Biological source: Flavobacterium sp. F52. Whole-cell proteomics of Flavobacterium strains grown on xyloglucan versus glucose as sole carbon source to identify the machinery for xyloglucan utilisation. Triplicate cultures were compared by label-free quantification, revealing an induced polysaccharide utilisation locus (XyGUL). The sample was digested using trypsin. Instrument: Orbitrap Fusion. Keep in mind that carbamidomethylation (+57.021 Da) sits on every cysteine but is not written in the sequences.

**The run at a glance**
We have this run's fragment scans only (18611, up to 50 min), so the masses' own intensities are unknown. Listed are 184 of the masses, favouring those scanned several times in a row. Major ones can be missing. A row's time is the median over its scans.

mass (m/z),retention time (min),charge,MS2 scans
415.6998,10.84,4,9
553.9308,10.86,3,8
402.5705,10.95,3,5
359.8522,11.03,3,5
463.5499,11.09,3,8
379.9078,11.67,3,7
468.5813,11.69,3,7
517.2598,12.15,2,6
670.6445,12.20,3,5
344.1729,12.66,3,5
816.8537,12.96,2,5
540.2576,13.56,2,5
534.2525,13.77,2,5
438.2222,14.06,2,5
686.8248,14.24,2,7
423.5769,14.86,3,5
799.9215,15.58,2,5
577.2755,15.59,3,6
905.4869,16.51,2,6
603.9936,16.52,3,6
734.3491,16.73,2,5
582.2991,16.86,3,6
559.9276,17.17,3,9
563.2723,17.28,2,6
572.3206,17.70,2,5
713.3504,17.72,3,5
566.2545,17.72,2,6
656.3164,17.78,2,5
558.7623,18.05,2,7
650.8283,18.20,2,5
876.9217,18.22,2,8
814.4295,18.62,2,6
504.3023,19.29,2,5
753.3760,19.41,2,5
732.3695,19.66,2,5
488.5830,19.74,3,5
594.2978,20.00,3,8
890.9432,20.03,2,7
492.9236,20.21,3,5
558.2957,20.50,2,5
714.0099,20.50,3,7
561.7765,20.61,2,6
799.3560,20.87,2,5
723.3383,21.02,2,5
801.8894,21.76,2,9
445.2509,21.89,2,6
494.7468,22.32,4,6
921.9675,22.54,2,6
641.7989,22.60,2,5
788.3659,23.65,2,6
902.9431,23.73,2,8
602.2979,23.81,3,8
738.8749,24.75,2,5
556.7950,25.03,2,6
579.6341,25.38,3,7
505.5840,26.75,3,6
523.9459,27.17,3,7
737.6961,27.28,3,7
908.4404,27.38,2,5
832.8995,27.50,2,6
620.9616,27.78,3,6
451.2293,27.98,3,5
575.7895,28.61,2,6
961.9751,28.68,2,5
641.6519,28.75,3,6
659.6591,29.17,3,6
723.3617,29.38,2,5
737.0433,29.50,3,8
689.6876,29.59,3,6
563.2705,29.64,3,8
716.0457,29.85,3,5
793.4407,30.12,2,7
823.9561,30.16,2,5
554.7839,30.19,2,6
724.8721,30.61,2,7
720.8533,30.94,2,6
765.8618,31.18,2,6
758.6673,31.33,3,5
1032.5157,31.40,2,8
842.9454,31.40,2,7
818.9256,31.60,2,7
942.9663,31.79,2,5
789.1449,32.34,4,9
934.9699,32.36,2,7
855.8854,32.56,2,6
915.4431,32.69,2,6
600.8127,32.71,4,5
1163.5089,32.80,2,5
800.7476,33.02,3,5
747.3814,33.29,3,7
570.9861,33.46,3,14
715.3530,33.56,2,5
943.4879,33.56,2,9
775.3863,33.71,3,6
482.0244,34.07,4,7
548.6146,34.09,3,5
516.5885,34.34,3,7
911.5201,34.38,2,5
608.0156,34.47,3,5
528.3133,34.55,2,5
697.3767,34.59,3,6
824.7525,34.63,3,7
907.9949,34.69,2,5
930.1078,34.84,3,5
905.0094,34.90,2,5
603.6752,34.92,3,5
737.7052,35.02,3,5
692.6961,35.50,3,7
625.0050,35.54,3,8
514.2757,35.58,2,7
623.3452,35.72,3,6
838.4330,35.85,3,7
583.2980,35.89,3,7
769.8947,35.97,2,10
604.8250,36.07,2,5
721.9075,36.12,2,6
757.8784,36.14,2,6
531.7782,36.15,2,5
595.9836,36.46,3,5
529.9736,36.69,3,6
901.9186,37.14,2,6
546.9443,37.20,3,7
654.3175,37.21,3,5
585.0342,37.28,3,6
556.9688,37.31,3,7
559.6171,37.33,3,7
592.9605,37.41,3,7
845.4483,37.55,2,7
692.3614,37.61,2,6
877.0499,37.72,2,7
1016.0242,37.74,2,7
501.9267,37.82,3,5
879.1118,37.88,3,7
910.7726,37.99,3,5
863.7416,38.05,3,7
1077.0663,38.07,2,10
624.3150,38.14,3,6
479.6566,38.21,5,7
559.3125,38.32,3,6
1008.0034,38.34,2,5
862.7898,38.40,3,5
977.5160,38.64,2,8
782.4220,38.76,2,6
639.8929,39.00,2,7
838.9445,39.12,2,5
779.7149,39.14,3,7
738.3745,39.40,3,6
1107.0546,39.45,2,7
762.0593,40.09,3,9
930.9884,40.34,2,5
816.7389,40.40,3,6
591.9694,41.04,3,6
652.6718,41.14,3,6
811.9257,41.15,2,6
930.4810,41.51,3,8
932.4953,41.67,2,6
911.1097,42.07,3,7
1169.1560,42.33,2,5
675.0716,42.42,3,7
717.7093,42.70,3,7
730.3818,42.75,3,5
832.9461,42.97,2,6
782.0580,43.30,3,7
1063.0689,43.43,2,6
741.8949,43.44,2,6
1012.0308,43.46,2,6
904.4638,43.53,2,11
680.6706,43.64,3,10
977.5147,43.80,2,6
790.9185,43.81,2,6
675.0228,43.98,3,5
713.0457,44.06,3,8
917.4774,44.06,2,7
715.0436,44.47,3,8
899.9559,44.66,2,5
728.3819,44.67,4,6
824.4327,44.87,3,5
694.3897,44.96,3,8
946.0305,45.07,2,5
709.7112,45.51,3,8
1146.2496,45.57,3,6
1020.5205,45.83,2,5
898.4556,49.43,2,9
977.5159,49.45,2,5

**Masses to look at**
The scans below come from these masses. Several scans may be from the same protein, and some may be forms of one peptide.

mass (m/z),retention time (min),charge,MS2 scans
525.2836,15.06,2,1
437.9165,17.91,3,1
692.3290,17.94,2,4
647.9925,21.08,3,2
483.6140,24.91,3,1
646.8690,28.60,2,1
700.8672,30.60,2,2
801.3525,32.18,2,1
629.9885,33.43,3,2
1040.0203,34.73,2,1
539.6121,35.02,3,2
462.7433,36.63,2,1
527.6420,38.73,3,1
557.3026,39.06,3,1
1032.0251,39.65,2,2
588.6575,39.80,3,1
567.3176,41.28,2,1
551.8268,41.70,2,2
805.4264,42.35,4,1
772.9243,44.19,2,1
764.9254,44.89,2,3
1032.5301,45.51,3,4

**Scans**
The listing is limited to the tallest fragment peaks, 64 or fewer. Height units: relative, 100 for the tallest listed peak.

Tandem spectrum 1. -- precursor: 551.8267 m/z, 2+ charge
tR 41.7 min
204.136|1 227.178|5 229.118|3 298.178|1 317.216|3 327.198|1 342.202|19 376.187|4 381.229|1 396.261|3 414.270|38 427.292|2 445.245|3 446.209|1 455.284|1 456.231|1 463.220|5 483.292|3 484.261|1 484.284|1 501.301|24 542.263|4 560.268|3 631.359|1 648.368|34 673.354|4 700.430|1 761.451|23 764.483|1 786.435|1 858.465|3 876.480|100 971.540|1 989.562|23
First choice: IIDLFSPIGK
Probability: 0.99
Source protein: Transcription termination factor Rho (rho, A0A444W5M3, Flavobacterium anhuiense)
Peak annotations: 204.136 y2 | 227.178 b2 | 229.118 ID internal | 298.178 SPI internal | 317.216 y3 | 342.202 b3 | 376.187 DLF internal | 381.229 y7++ | 396.261 y4-H2O | 414.270 y4 | 427.292 a4 | 445.245 LFSP internal | 455.284 b4 | 463.220 DLFS internal | 483.292 y5-H2O | 501.301 y5 | 648.368 y6 | 761.451 y7 | 786.435 b7 | 858.465 y8-H2O | 876.480 y8 | 989.562 y9

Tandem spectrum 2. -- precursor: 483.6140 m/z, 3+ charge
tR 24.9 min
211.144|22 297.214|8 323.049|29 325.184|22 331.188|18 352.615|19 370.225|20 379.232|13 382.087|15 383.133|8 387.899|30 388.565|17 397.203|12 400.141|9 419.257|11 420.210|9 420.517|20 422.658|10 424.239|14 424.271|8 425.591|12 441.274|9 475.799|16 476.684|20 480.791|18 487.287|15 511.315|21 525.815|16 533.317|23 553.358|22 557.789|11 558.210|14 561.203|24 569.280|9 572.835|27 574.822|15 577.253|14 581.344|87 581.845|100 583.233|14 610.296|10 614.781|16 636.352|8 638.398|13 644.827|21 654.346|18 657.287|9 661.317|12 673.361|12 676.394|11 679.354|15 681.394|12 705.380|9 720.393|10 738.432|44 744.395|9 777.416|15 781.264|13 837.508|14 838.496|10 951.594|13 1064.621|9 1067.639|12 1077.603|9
First choice: SSIPNLVGQIHKR
Probability: 0.99
Source protein: Deoxynucleoside kinase (NU08_1081, A0A444W338, Flavobacterium anhuiense)
Peak annotations: 387.899 y10+++ | 419.257 y7++ | 425.591 y11+++ | 475.799 y8++ | 553.358 y4 | 572.835 y10-NH3++ | 581.344 y10++ | 581.845 y10++ isotope | 681.394 y12++ | 738.432 y6 | 837.508 y7 | 1064.621 y9

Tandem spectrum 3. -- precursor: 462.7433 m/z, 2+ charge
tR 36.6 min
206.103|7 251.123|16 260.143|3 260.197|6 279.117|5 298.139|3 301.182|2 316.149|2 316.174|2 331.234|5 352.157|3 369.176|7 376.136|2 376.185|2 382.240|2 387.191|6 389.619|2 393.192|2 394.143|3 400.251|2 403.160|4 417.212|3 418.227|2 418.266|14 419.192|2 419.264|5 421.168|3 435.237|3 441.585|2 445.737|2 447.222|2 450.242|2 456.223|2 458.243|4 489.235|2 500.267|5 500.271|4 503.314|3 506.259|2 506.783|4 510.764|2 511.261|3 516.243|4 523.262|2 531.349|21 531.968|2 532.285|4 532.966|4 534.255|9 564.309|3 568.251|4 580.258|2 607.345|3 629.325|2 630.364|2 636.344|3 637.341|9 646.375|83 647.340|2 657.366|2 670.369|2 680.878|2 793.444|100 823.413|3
First choice: MFDISALK
Probability: 0.99
Source protein: Transcription termination factor Rho (rho, A0A444W5M3, Flavobacterium anhuiense)
Peak annotations: 251.123 a2 | 260.197 y2 | 279.117 b2 | 298.139 DIS-H2O internal | 316.149 DIS internal | 331.234 y3 | 376.136 b3-H2O | 376.185 FDI internal | 394.143 b3 | 400.251 y4-H2O | 418.266 y4 | 531.349 y5 | 646.375 y6 | 793.444 y7

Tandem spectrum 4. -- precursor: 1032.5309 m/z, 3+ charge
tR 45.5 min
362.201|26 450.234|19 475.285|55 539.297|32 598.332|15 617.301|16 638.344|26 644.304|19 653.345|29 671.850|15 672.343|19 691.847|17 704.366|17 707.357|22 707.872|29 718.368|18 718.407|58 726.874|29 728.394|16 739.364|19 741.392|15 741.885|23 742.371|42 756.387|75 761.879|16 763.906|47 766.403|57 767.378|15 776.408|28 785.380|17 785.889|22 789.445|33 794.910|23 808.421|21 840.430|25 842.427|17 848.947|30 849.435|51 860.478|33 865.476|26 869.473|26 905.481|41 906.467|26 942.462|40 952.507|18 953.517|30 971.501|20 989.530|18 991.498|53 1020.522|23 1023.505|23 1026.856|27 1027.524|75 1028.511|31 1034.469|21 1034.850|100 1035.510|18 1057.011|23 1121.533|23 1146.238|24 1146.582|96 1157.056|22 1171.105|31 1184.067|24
First choice: ALESAGNILNTLDGALSTAENSSVQYSLQK via the M+1 peak
Probability: 0.55
Next best: another sequence or form (0.45)
Source protein: Uncharacterized protein (BB050_04181, A0AAC9D3V8, Flavobacterium anhuiense), if the peptide is right
Peak annotations: 475.285 y4 | 638.344 y5 | 728.394 a8 | 739.364 b8-NH3 | 756.387 b8 | 766.403 y6 | 865.476 y7 | 869.473 b9 | 952.507 y8 | 953.517 y8 isotope

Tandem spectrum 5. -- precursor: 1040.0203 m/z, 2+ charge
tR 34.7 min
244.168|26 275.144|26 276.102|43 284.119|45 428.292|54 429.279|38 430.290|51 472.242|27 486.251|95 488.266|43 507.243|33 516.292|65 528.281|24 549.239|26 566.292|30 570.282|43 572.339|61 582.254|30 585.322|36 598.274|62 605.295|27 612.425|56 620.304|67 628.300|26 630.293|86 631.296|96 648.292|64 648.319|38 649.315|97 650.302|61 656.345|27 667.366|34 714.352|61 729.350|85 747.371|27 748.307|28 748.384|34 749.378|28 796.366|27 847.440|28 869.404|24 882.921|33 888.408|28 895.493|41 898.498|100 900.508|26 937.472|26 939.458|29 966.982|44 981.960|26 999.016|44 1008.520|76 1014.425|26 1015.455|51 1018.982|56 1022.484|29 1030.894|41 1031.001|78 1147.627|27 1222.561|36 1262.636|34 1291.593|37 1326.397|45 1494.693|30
First choice: ATTM[Oxidation]QVVADTFPAGTLSGAPK
Probability: 0.90
Source protein: Anthranilate synthase component 1 (trpE, A0AAC9D3G3, Flavobacterium anhuiense)
Peak annotations: 244.168 y2 | 549.239 b5 | 572.339 y6 | 620.304 a6 | 630.293 b6-H2O | 648.292 b6 | 729.350 b7-H2O | 747.371 b7 | 898.498 y10 | 1031.001 parent-H2O++

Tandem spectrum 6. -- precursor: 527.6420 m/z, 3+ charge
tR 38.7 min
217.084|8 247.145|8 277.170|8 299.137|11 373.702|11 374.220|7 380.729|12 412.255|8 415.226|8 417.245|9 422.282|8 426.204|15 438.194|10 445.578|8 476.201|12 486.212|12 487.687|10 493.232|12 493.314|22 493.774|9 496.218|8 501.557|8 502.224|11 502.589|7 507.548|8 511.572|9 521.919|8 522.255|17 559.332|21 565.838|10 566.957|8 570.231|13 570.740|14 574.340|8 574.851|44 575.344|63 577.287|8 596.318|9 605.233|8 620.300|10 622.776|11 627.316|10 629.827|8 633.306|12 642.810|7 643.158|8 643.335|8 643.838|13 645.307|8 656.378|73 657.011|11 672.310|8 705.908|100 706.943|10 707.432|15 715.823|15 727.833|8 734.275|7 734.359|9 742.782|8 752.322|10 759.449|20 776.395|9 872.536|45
First choice: AVVYYLLTVHFKK
Probability: 0.99
Source protein: DUF2853 domain containing protein (NU08_2313, A0A1G5FN52, Flavobacterium anhuiense)
Peak annotations: 415.226 b4-H2O | 422.282 y3 | 426.204 VYY internal | 493.314 y8++ | 559.332 y4 | 565.838 y9-H2O++ | 574.851 y9++ | 596.318 b5 | 656.378 y10++ | 705.908 y11++ | 759.449 y6 | 872.536 y7

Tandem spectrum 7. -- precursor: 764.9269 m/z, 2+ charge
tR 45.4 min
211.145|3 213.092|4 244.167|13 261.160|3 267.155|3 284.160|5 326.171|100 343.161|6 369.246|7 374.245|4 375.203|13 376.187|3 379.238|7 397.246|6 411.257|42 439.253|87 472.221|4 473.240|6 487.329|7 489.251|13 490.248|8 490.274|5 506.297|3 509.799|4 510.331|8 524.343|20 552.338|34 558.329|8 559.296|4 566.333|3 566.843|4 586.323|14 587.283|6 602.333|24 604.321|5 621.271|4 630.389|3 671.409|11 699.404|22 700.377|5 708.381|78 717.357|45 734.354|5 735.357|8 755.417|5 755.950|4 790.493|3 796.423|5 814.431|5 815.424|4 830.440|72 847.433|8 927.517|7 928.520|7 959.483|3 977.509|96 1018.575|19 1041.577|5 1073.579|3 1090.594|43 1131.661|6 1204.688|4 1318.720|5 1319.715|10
First choice: LPDILFLDLNMPK
Probability: 0.99
Source protein: Response regulator rcp1 (rcp1_1, A0AAC9CXH5, Flavobacterium anhuiense)
Peak annotations: 211.145 b2 | 244.167 y2 | 261.160 LF internal | 326.171 b3 | 343.161 DLN internal | 374.245 ILF internal | 375.203 y3 | 376.187 FLD internal | 411.257 a4 | 439.253 b4 | 472.221 y4-NH3 | 487.329 ILFL internal | 489.251 y4 | 524.343 a5 | 552.338 b5 | 586.323 PDILF internal | 602.333 y5 | 671.409 a6 | 699.404 b6 | 708.381 y12++ | 717.357 y6 | 830.440 y7 | 927.517 b8 | 928.520 b8 isotope | 959.483 y8-H2O | 977.509 y8 | 1073.579 y9-NH3 | 1090.594 y9 | 1318.720 y11

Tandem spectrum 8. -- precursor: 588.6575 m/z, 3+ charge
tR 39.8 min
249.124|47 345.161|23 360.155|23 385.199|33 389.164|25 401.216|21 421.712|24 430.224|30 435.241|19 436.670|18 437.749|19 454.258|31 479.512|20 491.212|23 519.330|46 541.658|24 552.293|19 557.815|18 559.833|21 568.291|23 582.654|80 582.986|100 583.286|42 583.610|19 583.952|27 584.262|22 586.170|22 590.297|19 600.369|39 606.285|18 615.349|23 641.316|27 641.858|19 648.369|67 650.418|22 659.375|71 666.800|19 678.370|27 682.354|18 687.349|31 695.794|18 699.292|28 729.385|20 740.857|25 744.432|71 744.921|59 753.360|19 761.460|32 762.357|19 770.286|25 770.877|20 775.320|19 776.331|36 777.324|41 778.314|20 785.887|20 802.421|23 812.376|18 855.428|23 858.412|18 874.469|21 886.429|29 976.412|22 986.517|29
First choice: EFGLAEKEVLEIMKK
Probability: 0.90
Peak annotations: 249.124 a2 | 519.330 y4 | 582.654 parent-H2O+++ | 582.986 parent-NH3+++ | 615.349 y10-NH3++ | 648.369 y5 | 659.375 y11++ | 744.432 y13++ | 761.460 y6 | 886.429 b8-H2O

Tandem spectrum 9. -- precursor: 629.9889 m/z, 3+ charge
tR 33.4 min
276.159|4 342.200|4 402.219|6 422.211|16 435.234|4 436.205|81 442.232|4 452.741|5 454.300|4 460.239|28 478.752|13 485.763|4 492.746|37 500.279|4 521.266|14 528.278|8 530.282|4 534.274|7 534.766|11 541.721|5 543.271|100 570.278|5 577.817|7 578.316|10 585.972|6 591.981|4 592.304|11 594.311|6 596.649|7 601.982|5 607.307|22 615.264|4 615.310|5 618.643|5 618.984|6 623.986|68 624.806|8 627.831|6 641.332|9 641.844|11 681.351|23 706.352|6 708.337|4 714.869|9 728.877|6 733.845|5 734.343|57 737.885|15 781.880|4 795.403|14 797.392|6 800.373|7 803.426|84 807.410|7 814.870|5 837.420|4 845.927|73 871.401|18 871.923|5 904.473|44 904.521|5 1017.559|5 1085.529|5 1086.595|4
First choice: DRVSFEHLTPVFPSEK
Probability: 0.90
Source protein: Transcription termination factor Rho (rho, A0A444W5M3, Flavobacterium anhuiense)
Peak annotations: 276.159 y2 | 402.219 y7++ | 436.205 b7++ | 442.232 y4-H2O | 452.741 y8++ | 460.239 y4 | 492.746 b8++ | 500.279 y9-H2O++ | 528.278 PVFPS internal | 543.271 b9++ | 577.817 y10++ | 578.316 y10++ isotope | 607.307 y5 | 623.986 parent-H2O+++ | 641.332 b11++ | 706.352 b12-NH3++ | 714.869 b12++ | 734.343 b6 | 803.426 y7 | 871.401 b7 | 904.473 y8 | 1017.559 y9 | 1085.529 b9

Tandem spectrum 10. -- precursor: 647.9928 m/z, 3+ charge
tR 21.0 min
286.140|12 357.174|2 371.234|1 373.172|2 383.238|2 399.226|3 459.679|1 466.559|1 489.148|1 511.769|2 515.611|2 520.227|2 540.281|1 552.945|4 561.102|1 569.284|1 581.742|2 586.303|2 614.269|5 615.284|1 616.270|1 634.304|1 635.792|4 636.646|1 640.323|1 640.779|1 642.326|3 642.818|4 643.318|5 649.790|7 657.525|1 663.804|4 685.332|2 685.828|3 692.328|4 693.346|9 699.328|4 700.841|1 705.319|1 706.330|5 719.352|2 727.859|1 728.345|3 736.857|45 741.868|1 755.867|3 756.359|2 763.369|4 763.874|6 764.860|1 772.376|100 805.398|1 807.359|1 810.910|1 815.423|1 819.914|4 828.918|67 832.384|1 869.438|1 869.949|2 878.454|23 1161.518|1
First choice: GEVIASTFDREPQEHVK
Probability: 0.99
Source protein: Transcription termination factor Rho (rho, A0A444W5M3, Flavobacterium anhuiense)
Peak annotations: 286.140 b3 | 383.238 y3 | 399.226 b4 | 511.769 y8++ | 552.945 y14+++ | 569.284 y9++ | 634.304 y10-NH3++ | 640.323 b7-H2O | 642.818 y10++ | 643.318 y10++ isotope | 693.346 y11++ | 727.859 y12-H2O++ | 728.345 y12-NH3++ | 736.857 y12++ | 763.369 y13-H2O++ | 763.874 y13-H2O++ isotope | 772.376 y13++ | 805.398 b8 | 819.914 y14-H2O++ | 828.918 y14++ | 869.438 y15-H2O++ | 878.454 y15++

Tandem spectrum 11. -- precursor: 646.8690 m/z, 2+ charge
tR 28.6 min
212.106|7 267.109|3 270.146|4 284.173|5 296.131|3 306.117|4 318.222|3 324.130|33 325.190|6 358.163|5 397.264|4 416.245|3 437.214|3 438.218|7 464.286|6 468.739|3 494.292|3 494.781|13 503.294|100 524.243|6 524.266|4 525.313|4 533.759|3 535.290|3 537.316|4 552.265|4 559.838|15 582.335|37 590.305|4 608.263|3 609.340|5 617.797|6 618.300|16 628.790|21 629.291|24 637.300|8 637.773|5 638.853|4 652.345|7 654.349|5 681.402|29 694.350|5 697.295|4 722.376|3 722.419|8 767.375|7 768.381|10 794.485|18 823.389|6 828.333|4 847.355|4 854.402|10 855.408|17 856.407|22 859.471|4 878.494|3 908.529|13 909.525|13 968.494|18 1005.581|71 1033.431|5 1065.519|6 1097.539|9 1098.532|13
Compared with scan 2, the neutral mass is about 156.10 Da lighter. Shifted by that mass, divided by the ion's charge: scan 2's y6 to 582.335 (y5 here), y7 to 681.402 (y6 here), y9 to 908.529 (y8 here), y10++ to 503.294 (y9++ here).
First choice: SSIPNLVGQIHK
Probability: 0.99
Source protein: Deoxynucleoside kinase (NU08_1081, A0A444W338, Flavobacterium anhuiense)
Peak annotations: 270.146 b3-H2O | 284.173 y2 | 494.781 y9-NH3++ | 503.294 y9++ | 525.313 y4 | 559.838 y10++ | 582.335 y5 | 681.402 y6 | 794.485 y7 | 908.529 y8 | 909.525 y8 isotope | 1005.581 y9

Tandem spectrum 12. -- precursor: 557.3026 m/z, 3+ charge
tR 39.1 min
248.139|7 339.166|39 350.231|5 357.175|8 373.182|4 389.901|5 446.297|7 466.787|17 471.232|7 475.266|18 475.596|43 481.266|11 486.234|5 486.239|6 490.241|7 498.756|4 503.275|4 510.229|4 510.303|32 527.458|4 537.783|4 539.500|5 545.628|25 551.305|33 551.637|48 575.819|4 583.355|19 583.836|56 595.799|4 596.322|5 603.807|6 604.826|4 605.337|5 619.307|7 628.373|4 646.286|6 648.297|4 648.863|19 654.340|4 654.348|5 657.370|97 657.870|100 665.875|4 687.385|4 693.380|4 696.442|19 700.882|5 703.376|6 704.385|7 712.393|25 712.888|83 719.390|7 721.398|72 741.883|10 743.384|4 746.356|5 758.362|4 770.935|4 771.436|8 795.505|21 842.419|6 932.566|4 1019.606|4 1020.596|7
First choice: EVQFFSHVIHLVSK
Probability: 0.99
Source protein: Anthranilate synthase component 1 (trpE, A0AAC9D3G3, Flavobacterium anhuiense)
Peak annotations: 339.166 b3-H2O | 357.175 b3 | 446.297 y4 | 466.787 y8++ | 471.232 FSHV internal | 481.266 y12+++ | 486.234 b4-H2O | 510.303 y9++ | 551.305 parent-H2O+++ | 551.637 parent-H2O+++ isotope | 583.355 y5 | 583.836 y10++ | 603.807 b10-H2O++ | 648.863 y11-NH3++ | 657.370 y11++ | 657.870 y11++ isotope | 696.442 y6 | 712.393 y12-H2O++ | 712.888 y12-NH3++ | 721.398 y12++ | 770.935 y13++ | 771.436 y13++ isotope | 795.505 y7 | 932.566 y8 | 1019.606 y9

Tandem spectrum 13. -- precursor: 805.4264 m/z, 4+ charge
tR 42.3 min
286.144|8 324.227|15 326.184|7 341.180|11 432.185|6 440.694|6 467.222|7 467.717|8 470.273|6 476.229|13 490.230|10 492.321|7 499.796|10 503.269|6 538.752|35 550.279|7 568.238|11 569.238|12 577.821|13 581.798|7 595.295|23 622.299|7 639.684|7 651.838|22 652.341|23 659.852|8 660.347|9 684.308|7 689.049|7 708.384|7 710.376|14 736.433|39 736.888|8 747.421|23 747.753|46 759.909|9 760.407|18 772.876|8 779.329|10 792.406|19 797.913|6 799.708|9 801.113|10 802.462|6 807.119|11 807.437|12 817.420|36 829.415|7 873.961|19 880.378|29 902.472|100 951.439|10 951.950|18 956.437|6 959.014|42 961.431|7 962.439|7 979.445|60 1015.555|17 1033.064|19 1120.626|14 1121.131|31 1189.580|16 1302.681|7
First choice: DSEVHPNTVPIILGLDVTGSMGHIPHELIK
Probability: 0.90
Peak annotations: 324.227 PII internal | 432.185 b8-NH3++ | 440.694 b8++ | 490.230 b9++ | 538.752 b10++ | 568.238 b5 | 595.295 b11++ | 639.684 y18+++ | 651.838 b12++ | 652.341 b12++ isotope | 659.852 y12++ | 660.347 y12++ isotope | 708.384 b13++ | 710.376 y13++ | 736.433 y6 | 736.888 b14++ | 747.421 y21+++ | 747.753 y21+++ isotope | 759.909 y14++ | 779.329 b7 | 817.420 y15++ | 873.961 y16++ | 880.378 b8 | 902.472 y17++ | 959.014 y18++ | 961.431 b9-H2O | 962.439 b9-H2O isotope | 979.445 b9 | 1015.555 y19++ | 1120.626 y21++ | 1121.131 y21++ isotope | 1189.580 b11 | 1302.681 b12

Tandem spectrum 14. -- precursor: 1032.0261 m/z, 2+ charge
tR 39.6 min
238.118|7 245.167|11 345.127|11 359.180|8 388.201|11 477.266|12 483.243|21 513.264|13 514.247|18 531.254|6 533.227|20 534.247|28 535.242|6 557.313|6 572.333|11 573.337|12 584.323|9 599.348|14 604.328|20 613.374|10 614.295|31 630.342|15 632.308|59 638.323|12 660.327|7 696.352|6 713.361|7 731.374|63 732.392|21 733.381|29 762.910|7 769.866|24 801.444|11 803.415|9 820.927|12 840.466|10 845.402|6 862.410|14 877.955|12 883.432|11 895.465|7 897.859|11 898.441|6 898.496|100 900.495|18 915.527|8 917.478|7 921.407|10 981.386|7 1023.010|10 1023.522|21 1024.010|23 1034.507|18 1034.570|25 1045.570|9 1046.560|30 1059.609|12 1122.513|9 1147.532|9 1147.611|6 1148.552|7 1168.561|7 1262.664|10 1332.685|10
Relative to scan 5, the neutral mass is about 15.99 Da lighter. The peaks in common include scan 5's y6 and y10. Moved by the same mass: that scan's b6 to 632.308, b7 to 731.374.
First choice: ATTMQVVADTFPAGTLSGAPK
Probability: 0.90
Source protein: Anthranilate synthase component 1 (trpE, A0AAC9D3G3, Flavobacterium anhuiense)
Peak annotations: 572.333 y6 | 614.295 b6-H2O | 632.308 b6 | 713.361 b7-H2O | 731.374 b7 | 801.444 y9 | 820.927 y17-H2O++ | 895.465 y18++ | 898.496 y10 | 1023.010 parent-H2O++ | 1023.522 parent-NH3++ | 1045.570 y11 | 1147.532 b11-H2O | 1332.685 y14

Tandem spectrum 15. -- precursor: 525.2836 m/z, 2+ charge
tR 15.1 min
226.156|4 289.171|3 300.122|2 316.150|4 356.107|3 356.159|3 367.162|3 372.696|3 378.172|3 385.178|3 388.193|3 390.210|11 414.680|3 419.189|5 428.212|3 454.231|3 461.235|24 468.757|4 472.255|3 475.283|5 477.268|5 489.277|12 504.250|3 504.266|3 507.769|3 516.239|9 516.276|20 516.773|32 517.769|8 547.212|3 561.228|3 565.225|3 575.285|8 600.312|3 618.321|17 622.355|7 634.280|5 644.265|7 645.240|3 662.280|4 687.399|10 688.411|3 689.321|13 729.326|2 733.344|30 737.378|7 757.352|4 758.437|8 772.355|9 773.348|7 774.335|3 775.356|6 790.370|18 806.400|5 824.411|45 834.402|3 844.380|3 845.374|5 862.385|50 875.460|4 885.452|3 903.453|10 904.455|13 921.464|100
First choice: KPSDFNTLK
Probability: 0.99
Source protein: Response regulator rcp1 (rcp1_1, A0AAC9CXH5, Flavobacterium anhuiense)
Peak annotations: 226.156 b2 | 428.212 b4 | 461.235 y8++ | 475.283 y4 | 516.276 parent-H2O++ | 516.773 parent-NH3++ | 561.228 PSDFN internal | 575.285 b5 | 622.355 y5 | 689.321 b6 | 737.378 y6 | 772.355 b7-H2O | 773.348 b7-NH3 | 790.370 b7 | 806.400 y7-H2O | 824.411 y7 | 875.460 a8 | 903.453 b8 | 921.464 y8
Apparently also in the isolation window: SVEDEVTNR, charge 2, m/z 524.75; its peaks: 316.150 b3 | 390.210 y3 | 489.277 y4 | 618.321 y5 | 733.344 y6 | 862.385 y7

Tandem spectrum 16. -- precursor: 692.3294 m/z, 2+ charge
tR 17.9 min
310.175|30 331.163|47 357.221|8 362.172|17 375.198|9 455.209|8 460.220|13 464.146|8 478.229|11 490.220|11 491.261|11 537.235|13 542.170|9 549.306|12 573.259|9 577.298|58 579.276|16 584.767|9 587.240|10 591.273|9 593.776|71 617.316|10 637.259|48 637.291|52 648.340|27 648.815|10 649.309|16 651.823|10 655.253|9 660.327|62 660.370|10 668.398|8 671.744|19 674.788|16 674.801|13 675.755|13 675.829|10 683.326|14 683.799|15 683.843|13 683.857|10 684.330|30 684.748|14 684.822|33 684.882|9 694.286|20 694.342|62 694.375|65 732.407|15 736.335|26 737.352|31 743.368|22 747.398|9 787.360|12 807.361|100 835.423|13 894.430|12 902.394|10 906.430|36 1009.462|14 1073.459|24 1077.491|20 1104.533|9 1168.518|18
First choice: SKDFVAVM[Oxidation]DEAR
Probability: 0.99
Peak annotations: 331.163 b3 | 362.172 DFV internal | 375.198 y3 | 460.220 b4-H2O | 478.229 b4 | 490.220 y4 | 573.259 y5-CH4SO | 577.298 b5 | 584.767 y10++ | 637.259 y5 | 648.340 b6 | 648.815 y11++ | 660.327 parent-CH4SO++ | 683.326 parent-H2O++ | 736.335 y6 | 743.368 y7-CH4SO | 747.398 b7 | 807.361 y7 | 894.430 b8 | 906.430 y8 | 1009.462 b9 | 1104.533 y10-CH4SO | 1168.518 y10

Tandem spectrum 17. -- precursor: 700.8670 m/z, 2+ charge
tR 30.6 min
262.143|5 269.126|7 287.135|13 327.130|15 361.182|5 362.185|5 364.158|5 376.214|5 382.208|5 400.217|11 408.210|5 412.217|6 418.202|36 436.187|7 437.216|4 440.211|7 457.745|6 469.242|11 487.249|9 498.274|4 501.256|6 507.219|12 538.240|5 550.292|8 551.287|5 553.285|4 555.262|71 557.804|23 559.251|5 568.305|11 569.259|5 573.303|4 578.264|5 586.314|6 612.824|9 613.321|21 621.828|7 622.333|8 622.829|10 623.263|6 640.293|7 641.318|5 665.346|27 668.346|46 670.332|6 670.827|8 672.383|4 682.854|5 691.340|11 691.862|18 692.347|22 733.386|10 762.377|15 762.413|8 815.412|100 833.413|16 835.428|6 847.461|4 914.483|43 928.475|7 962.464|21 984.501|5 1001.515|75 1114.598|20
First choice: ASQLSVFLHGEGR
Probability: 0.99
Source protein: Kynureninase (kynU, A0ABY0M5L4, Flavobacterium anhuiense)
Peak annotations: 269.126 b3-H2O | 287.135 b3 | 361.182 y3 | 382.208 b4-H2O | 400.217 b4 | 408.210 y7++ | 418.202 y4 | 437.216 LHGE internal | 457.745 y8++ | 469.242 b5-H2O | 487.249 b5 | 501.256 y9++ | 538.240 y5-NH3 | 555.262 y5 | 557.804 y10++ | 568.305 b6-H2O | 586.314 b6 | 612.824 y11-H2O++ | 613.321 y11-NH3++ | 621.828 y11++ | 622.333 y11++ isotope | 665.346 y12++ | 668.346 y6 | 691.862 parent-H2O++ | 692.347 parent-NH3++ | 733.386 b7 | 815.412 y7 | 914.483 y8 | 1001.515 y9 | 1114.598 y10

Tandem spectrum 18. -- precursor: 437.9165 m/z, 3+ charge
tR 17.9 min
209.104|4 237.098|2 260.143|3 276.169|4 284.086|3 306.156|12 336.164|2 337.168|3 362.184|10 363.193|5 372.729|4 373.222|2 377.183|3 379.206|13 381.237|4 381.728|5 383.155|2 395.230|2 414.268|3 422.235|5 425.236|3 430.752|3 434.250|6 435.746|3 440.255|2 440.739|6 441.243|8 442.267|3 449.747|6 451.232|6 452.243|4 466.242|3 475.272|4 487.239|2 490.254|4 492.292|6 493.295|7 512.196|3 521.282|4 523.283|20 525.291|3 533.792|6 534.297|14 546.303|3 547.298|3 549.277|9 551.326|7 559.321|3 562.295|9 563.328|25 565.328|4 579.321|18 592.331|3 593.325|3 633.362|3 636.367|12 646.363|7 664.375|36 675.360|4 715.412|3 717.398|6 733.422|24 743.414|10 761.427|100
First choice: KAEIHPIAGTFK
Probability: 0.99
Source protein: Anthranilate synthase component 1 (trpE, A0AAC9D3G3, Flavobacterium anhuiense)
Peak annotations: 276.169 y2-H2O | 377.183 AGTF internal | 395.230 y3 | 414.268 a4 | 422.235 b8-NH3++ | 425.236 b4-NH3 | 430.752 b8++ | 435.746 y8++ | 442.267 b4 | 451.232 AEIH internal | 452.243 y4 | 492.292 y9++ | 523.283 y5 | 551.326 a5 | 562.295 b5-NH3 | 579.321 b5 | 592.331 y11++ | 636.367 y6 | 715.412 y7-H2O | 733.422 y7

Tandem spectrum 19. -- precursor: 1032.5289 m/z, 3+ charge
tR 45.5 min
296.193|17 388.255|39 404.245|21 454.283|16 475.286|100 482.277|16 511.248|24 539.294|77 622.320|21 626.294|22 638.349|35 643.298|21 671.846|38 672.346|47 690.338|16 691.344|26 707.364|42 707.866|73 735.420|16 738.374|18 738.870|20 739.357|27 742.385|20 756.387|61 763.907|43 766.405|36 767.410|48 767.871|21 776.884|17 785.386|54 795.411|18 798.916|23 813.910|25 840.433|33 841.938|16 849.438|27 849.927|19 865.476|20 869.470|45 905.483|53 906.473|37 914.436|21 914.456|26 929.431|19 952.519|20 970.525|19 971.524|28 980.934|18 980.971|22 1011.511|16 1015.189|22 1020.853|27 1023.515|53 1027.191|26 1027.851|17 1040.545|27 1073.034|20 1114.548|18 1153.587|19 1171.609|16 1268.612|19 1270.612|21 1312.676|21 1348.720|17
First choice: ALESAGNILNTLDGALSTAENSSVQYSLQK via the M+1 peak
Probability: 0.90
Source protein: Uncharacterized protein (BB050_04181, A0AAC9D3V8, Flavobacterium anhuiense)
Peak annotations: 388.255 y3 | 475.286 y4 | 511.248 b6-H2O | 638.349 y5 | 643.298 b7 | 738.374 b8-H2O | 739.357 b8-NH3 | 756.387 b8 | 766.405 y6 | 767.410 y6 isotope | 865.476 y7 | 869.470 b9 | 952.519 y8 | 1153.587 y10 | 1312.676 b13

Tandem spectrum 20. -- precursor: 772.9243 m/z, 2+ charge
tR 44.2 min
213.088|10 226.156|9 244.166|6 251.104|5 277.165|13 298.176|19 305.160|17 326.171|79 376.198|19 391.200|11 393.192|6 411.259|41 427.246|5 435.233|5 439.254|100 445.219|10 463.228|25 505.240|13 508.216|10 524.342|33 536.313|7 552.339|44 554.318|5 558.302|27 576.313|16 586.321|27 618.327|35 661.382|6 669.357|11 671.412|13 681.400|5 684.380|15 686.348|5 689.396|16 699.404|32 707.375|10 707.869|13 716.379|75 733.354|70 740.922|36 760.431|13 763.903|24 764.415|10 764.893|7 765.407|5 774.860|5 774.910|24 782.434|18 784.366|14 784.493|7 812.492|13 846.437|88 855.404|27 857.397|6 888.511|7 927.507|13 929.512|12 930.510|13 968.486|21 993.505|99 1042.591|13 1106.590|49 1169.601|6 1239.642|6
Against scan 7, the neutral mass is about 15.99 Da heavier. Recurring here: scan 7's b3, b4, b5, b6 and y2. Shifted by that mass: scan 7's y3 to 391.200, y4 to 505.240, y5 to 618.327, y6 to 733.354, y7 to 846.437.
First choice: LPDILFLDLNM[Oxidation]PK
Probability: 0.99
Source protein: Response regulator rcp1 (rcp1_1, A0AAC9CXH5, Flavobacterium anhuiense)
Peak annotations: 213.088 PD internal | 226.156 y2-H2O | 244.166 y2 | 298.176 a3 | 326.171 b3 | 391.200 y3 | 411.259 a4 | 439.254 b4 | 505.240 y4 | 524.342 a5 | 552.339 b5 | 586.321 PDILF internal | 618.327 y5 | 669.357 y6-CH4SO | 671.412 a6 | 681.400 b6-H2O | 684.380 y12-CH4SO++ | 699.404 b6 | 707.375 y12-H2O++ | 707.869 y12-NH3++ | 716.379 y12++ | 733.354 y6 | 740.922 parent-CH4SO++ | 764.415 parent-NH3++ | 782.434 y7-CH4SO | 784.493 a7 | 812.492 b7 | 846.437 y7 | 929.512 y8-CH4SO | 930.510 y8-CH4SO isotope | 993.505 y8 | 1042.591 y9-CH4SO | 1106.590 y9

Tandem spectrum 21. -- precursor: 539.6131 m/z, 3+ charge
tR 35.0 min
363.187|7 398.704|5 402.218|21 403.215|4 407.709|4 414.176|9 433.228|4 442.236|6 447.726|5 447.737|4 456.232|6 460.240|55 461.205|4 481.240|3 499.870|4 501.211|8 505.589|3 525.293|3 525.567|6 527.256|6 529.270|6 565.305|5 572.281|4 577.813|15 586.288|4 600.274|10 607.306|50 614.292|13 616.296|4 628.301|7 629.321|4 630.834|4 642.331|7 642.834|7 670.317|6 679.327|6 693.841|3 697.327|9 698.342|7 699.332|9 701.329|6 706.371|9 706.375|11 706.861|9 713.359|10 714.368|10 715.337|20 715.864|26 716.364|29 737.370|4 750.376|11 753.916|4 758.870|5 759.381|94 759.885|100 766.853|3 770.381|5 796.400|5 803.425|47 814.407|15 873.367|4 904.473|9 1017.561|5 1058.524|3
Against scan 9, the neutral mass is about 271.13 Da lighter. Shared peaks include scan 9's y4, y5, y7, y7++, y8, y9 and y10++. Moved by the same mass, divided by the ion's charge: scan 9's b7 to 600.274 (b5 here), b9 to 814.407 (b7 here), b9++ to 407.709 (b7++ here).
First choice: VSFEHLTPVFPSEK
Probability: 0.99
Source protein: Transcription termination factor Rho (rho, A0A444W5M3, Flavobacterium anhuiense)
Peak annotations: 363.187 y3 | 398.704 b7-H2O++ | 402.218 y7++ | 407.709 b7++ | 414.176 FEH internal | 456.232 b8++ | 460.240 y4 | 481.240 EHLT internal | 501.211 SFEH internal | 527.256 FEHL internal | 572.281 a5 | 577.813 y10++ | 600.274 b5 | 607.306 y5 | 642.331 y11++ | 642.834 y11++ isotope | 706.375 y6 | 706.861 y12-H2O++ | 713.359 b6 | 715.864 y12++ | 716.364 y12++ isotope | 750.376 y13-H2O++ | 759.381 y13++ | 759.885 y13++ isotope | 796.400 b7-H2O | 803.425 y7 | 814.407 b7 | 904.473 y8 | 1017.561 y9

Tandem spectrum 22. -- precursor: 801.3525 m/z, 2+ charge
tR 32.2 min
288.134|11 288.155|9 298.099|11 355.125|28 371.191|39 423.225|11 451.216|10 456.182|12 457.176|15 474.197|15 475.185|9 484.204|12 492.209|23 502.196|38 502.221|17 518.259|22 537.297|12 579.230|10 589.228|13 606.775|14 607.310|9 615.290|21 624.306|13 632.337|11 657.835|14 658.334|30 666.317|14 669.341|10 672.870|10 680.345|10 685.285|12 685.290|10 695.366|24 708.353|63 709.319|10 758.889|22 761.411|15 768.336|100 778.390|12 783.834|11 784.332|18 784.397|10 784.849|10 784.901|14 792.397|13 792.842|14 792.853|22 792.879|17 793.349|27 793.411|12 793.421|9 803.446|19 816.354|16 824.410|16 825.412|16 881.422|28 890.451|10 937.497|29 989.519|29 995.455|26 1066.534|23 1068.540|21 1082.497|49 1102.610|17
First choice: EGEGFSNLTDEEFK
Probability: 0.90
Source protein: Anthranilate synthase component 1 (trpE, A0AAC9D3G3, Flavobacterium anhuiense)
Peak annotations: 298.099 b3-H2O | 355.125 b4-H2O | 423.225 y3 | 502.196 b5-H2O | 589.228 b6-H2O | 606.775 y10-NH3++ | 615.290 y10++ | 768.336 y6 | 792.842 parent-NH3++ | 816.354 b8-H2O | 881.422 y7 | 995.455 y8 | 1082.497 y9

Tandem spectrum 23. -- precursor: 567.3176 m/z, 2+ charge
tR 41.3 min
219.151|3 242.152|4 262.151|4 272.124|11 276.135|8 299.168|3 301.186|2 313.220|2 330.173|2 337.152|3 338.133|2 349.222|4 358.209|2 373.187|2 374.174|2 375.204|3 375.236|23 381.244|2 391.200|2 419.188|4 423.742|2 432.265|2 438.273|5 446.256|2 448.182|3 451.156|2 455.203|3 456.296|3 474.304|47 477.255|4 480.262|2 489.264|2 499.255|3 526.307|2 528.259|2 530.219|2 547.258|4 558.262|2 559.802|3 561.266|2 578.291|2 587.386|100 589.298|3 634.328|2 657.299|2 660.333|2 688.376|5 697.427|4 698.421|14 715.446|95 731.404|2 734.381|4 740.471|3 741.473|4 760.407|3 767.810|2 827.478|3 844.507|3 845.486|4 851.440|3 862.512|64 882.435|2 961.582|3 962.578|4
First choice: GDVFQLVLSR
Probability: 0.99
Source protein: Anthranilate synthase component 1 (trpE, A0AAC9D3G3, Flavobacterium anhuiense)
Peak annotations: 242.152 QL internal | 262.151 y2 | 272.124 b3 | 276.135 FQ internal | 349.222 y6-H2O++ | 358.209 y3-NH3 | 375.204 VFQ internal | 375.236 y3 | 391.200 a4 | 419.188 b4 | 456.296 y4-H2O | 474.304 y4 | 530.219 b5-NH3 | 547.258 b5 | 587.386 y5 | 660.333 b6 | 697.427 y6-H2O | 698.421 y6-NH3 | 715.446 y6 | 844.507 y7-H2O | 845.486 y7-NH3 | 862.512 y7 | 961.582 y8

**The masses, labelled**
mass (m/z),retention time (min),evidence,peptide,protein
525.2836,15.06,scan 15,KPSDFNTLK,Response regulator rcp1 (A0AAC9CXH5)
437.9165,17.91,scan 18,KAEIHPIAGTFK,trpE
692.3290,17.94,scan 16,SKDFVAVM[Oxidation]DEAR,-
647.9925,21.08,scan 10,GEVIASTFDREPQEHVK,rho
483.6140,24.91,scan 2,SSIPNLVGQIHKR,Deoxynucleoside kinase (A0A444W338)
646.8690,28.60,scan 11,SSIPNLVGQIHK,Deoxynucleoside kinase (A0A444W338)
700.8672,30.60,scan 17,ASQLSVFLHGEGR,kynU
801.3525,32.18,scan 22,EGEGFSNLTDEEFK,trpE
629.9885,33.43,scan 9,DRVSFEHLTPVFPSEK,rho
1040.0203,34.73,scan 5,ATTM[Oxidation]QVVADTFPAGTLSGAPK,trpE
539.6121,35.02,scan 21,VSFEHLTPVFPSEK,rho
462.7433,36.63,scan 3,MFDISALK,rho
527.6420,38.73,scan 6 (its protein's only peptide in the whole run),AVVYYLLTVHFKK,DUF2853 domain containing protein (A0A1G5FN52) (rests on one peptide)
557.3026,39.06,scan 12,EVQFFSHVIHLVSK,trpE
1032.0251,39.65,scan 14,ATTMQVVADTFPAGTLSGAPK,trpE
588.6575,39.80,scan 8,EFGLAEKEVLEIMKK,-
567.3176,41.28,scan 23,GDVFQLVLSR,trpE
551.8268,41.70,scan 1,IIDLFSPIGK,rho
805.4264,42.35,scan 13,DSEVHPNTVPIILGLDVTGSMGHIPHELIK,-
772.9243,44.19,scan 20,LPDILFLDLNM[Oxidation]PK,Response regulator rcp1 (A0AAC9CXH5)
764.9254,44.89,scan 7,LPDILFLDLNMPK,Response regulator rcp1 (A0AAC9CXH5)
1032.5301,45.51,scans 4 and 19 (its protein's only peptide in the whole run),ALESAGNILNTLDGALSTAENSSVQYSLQK via the M+1 peak,Uncharacterized protein (A0AAC9D3V8) (rests on one peptide)

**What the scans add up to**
- Scans 1, 3, 9, 10 and 21: 5 peptides of Transcription termination factor Rho (rho, A0A444W5M3, Flavobacterium anhuiense). These scans cover residues 1-8, 327-342, 356-365 and 420-436 of its 613 residues.
- Scans 2 and 11: 2 peptides of Deoxynucleoside kinase (NU08_1081, A0A444W338, Flavobacterium anhuiense). These scans cover residues 128-140 of its 204 residues.
- Scans 5, 12, 14, 18, 22 and 23: 5 peptides of Anthranilate synthase component 1 (trpE, A0AAC9D3G3, Flavobacterium anhuiense). These scans cover residues 192-205, 218-227, 278-289, 339-352 and 361-381 of its 466 residues.
- Scans 7, 15 and 20: 2 peptides of Response regulator rcp1 (rcp1_1, A0AAC9CXH5, Flavobacterium anhuiense). These scans cover residues 54-66 and 113-121 of its 149 residues.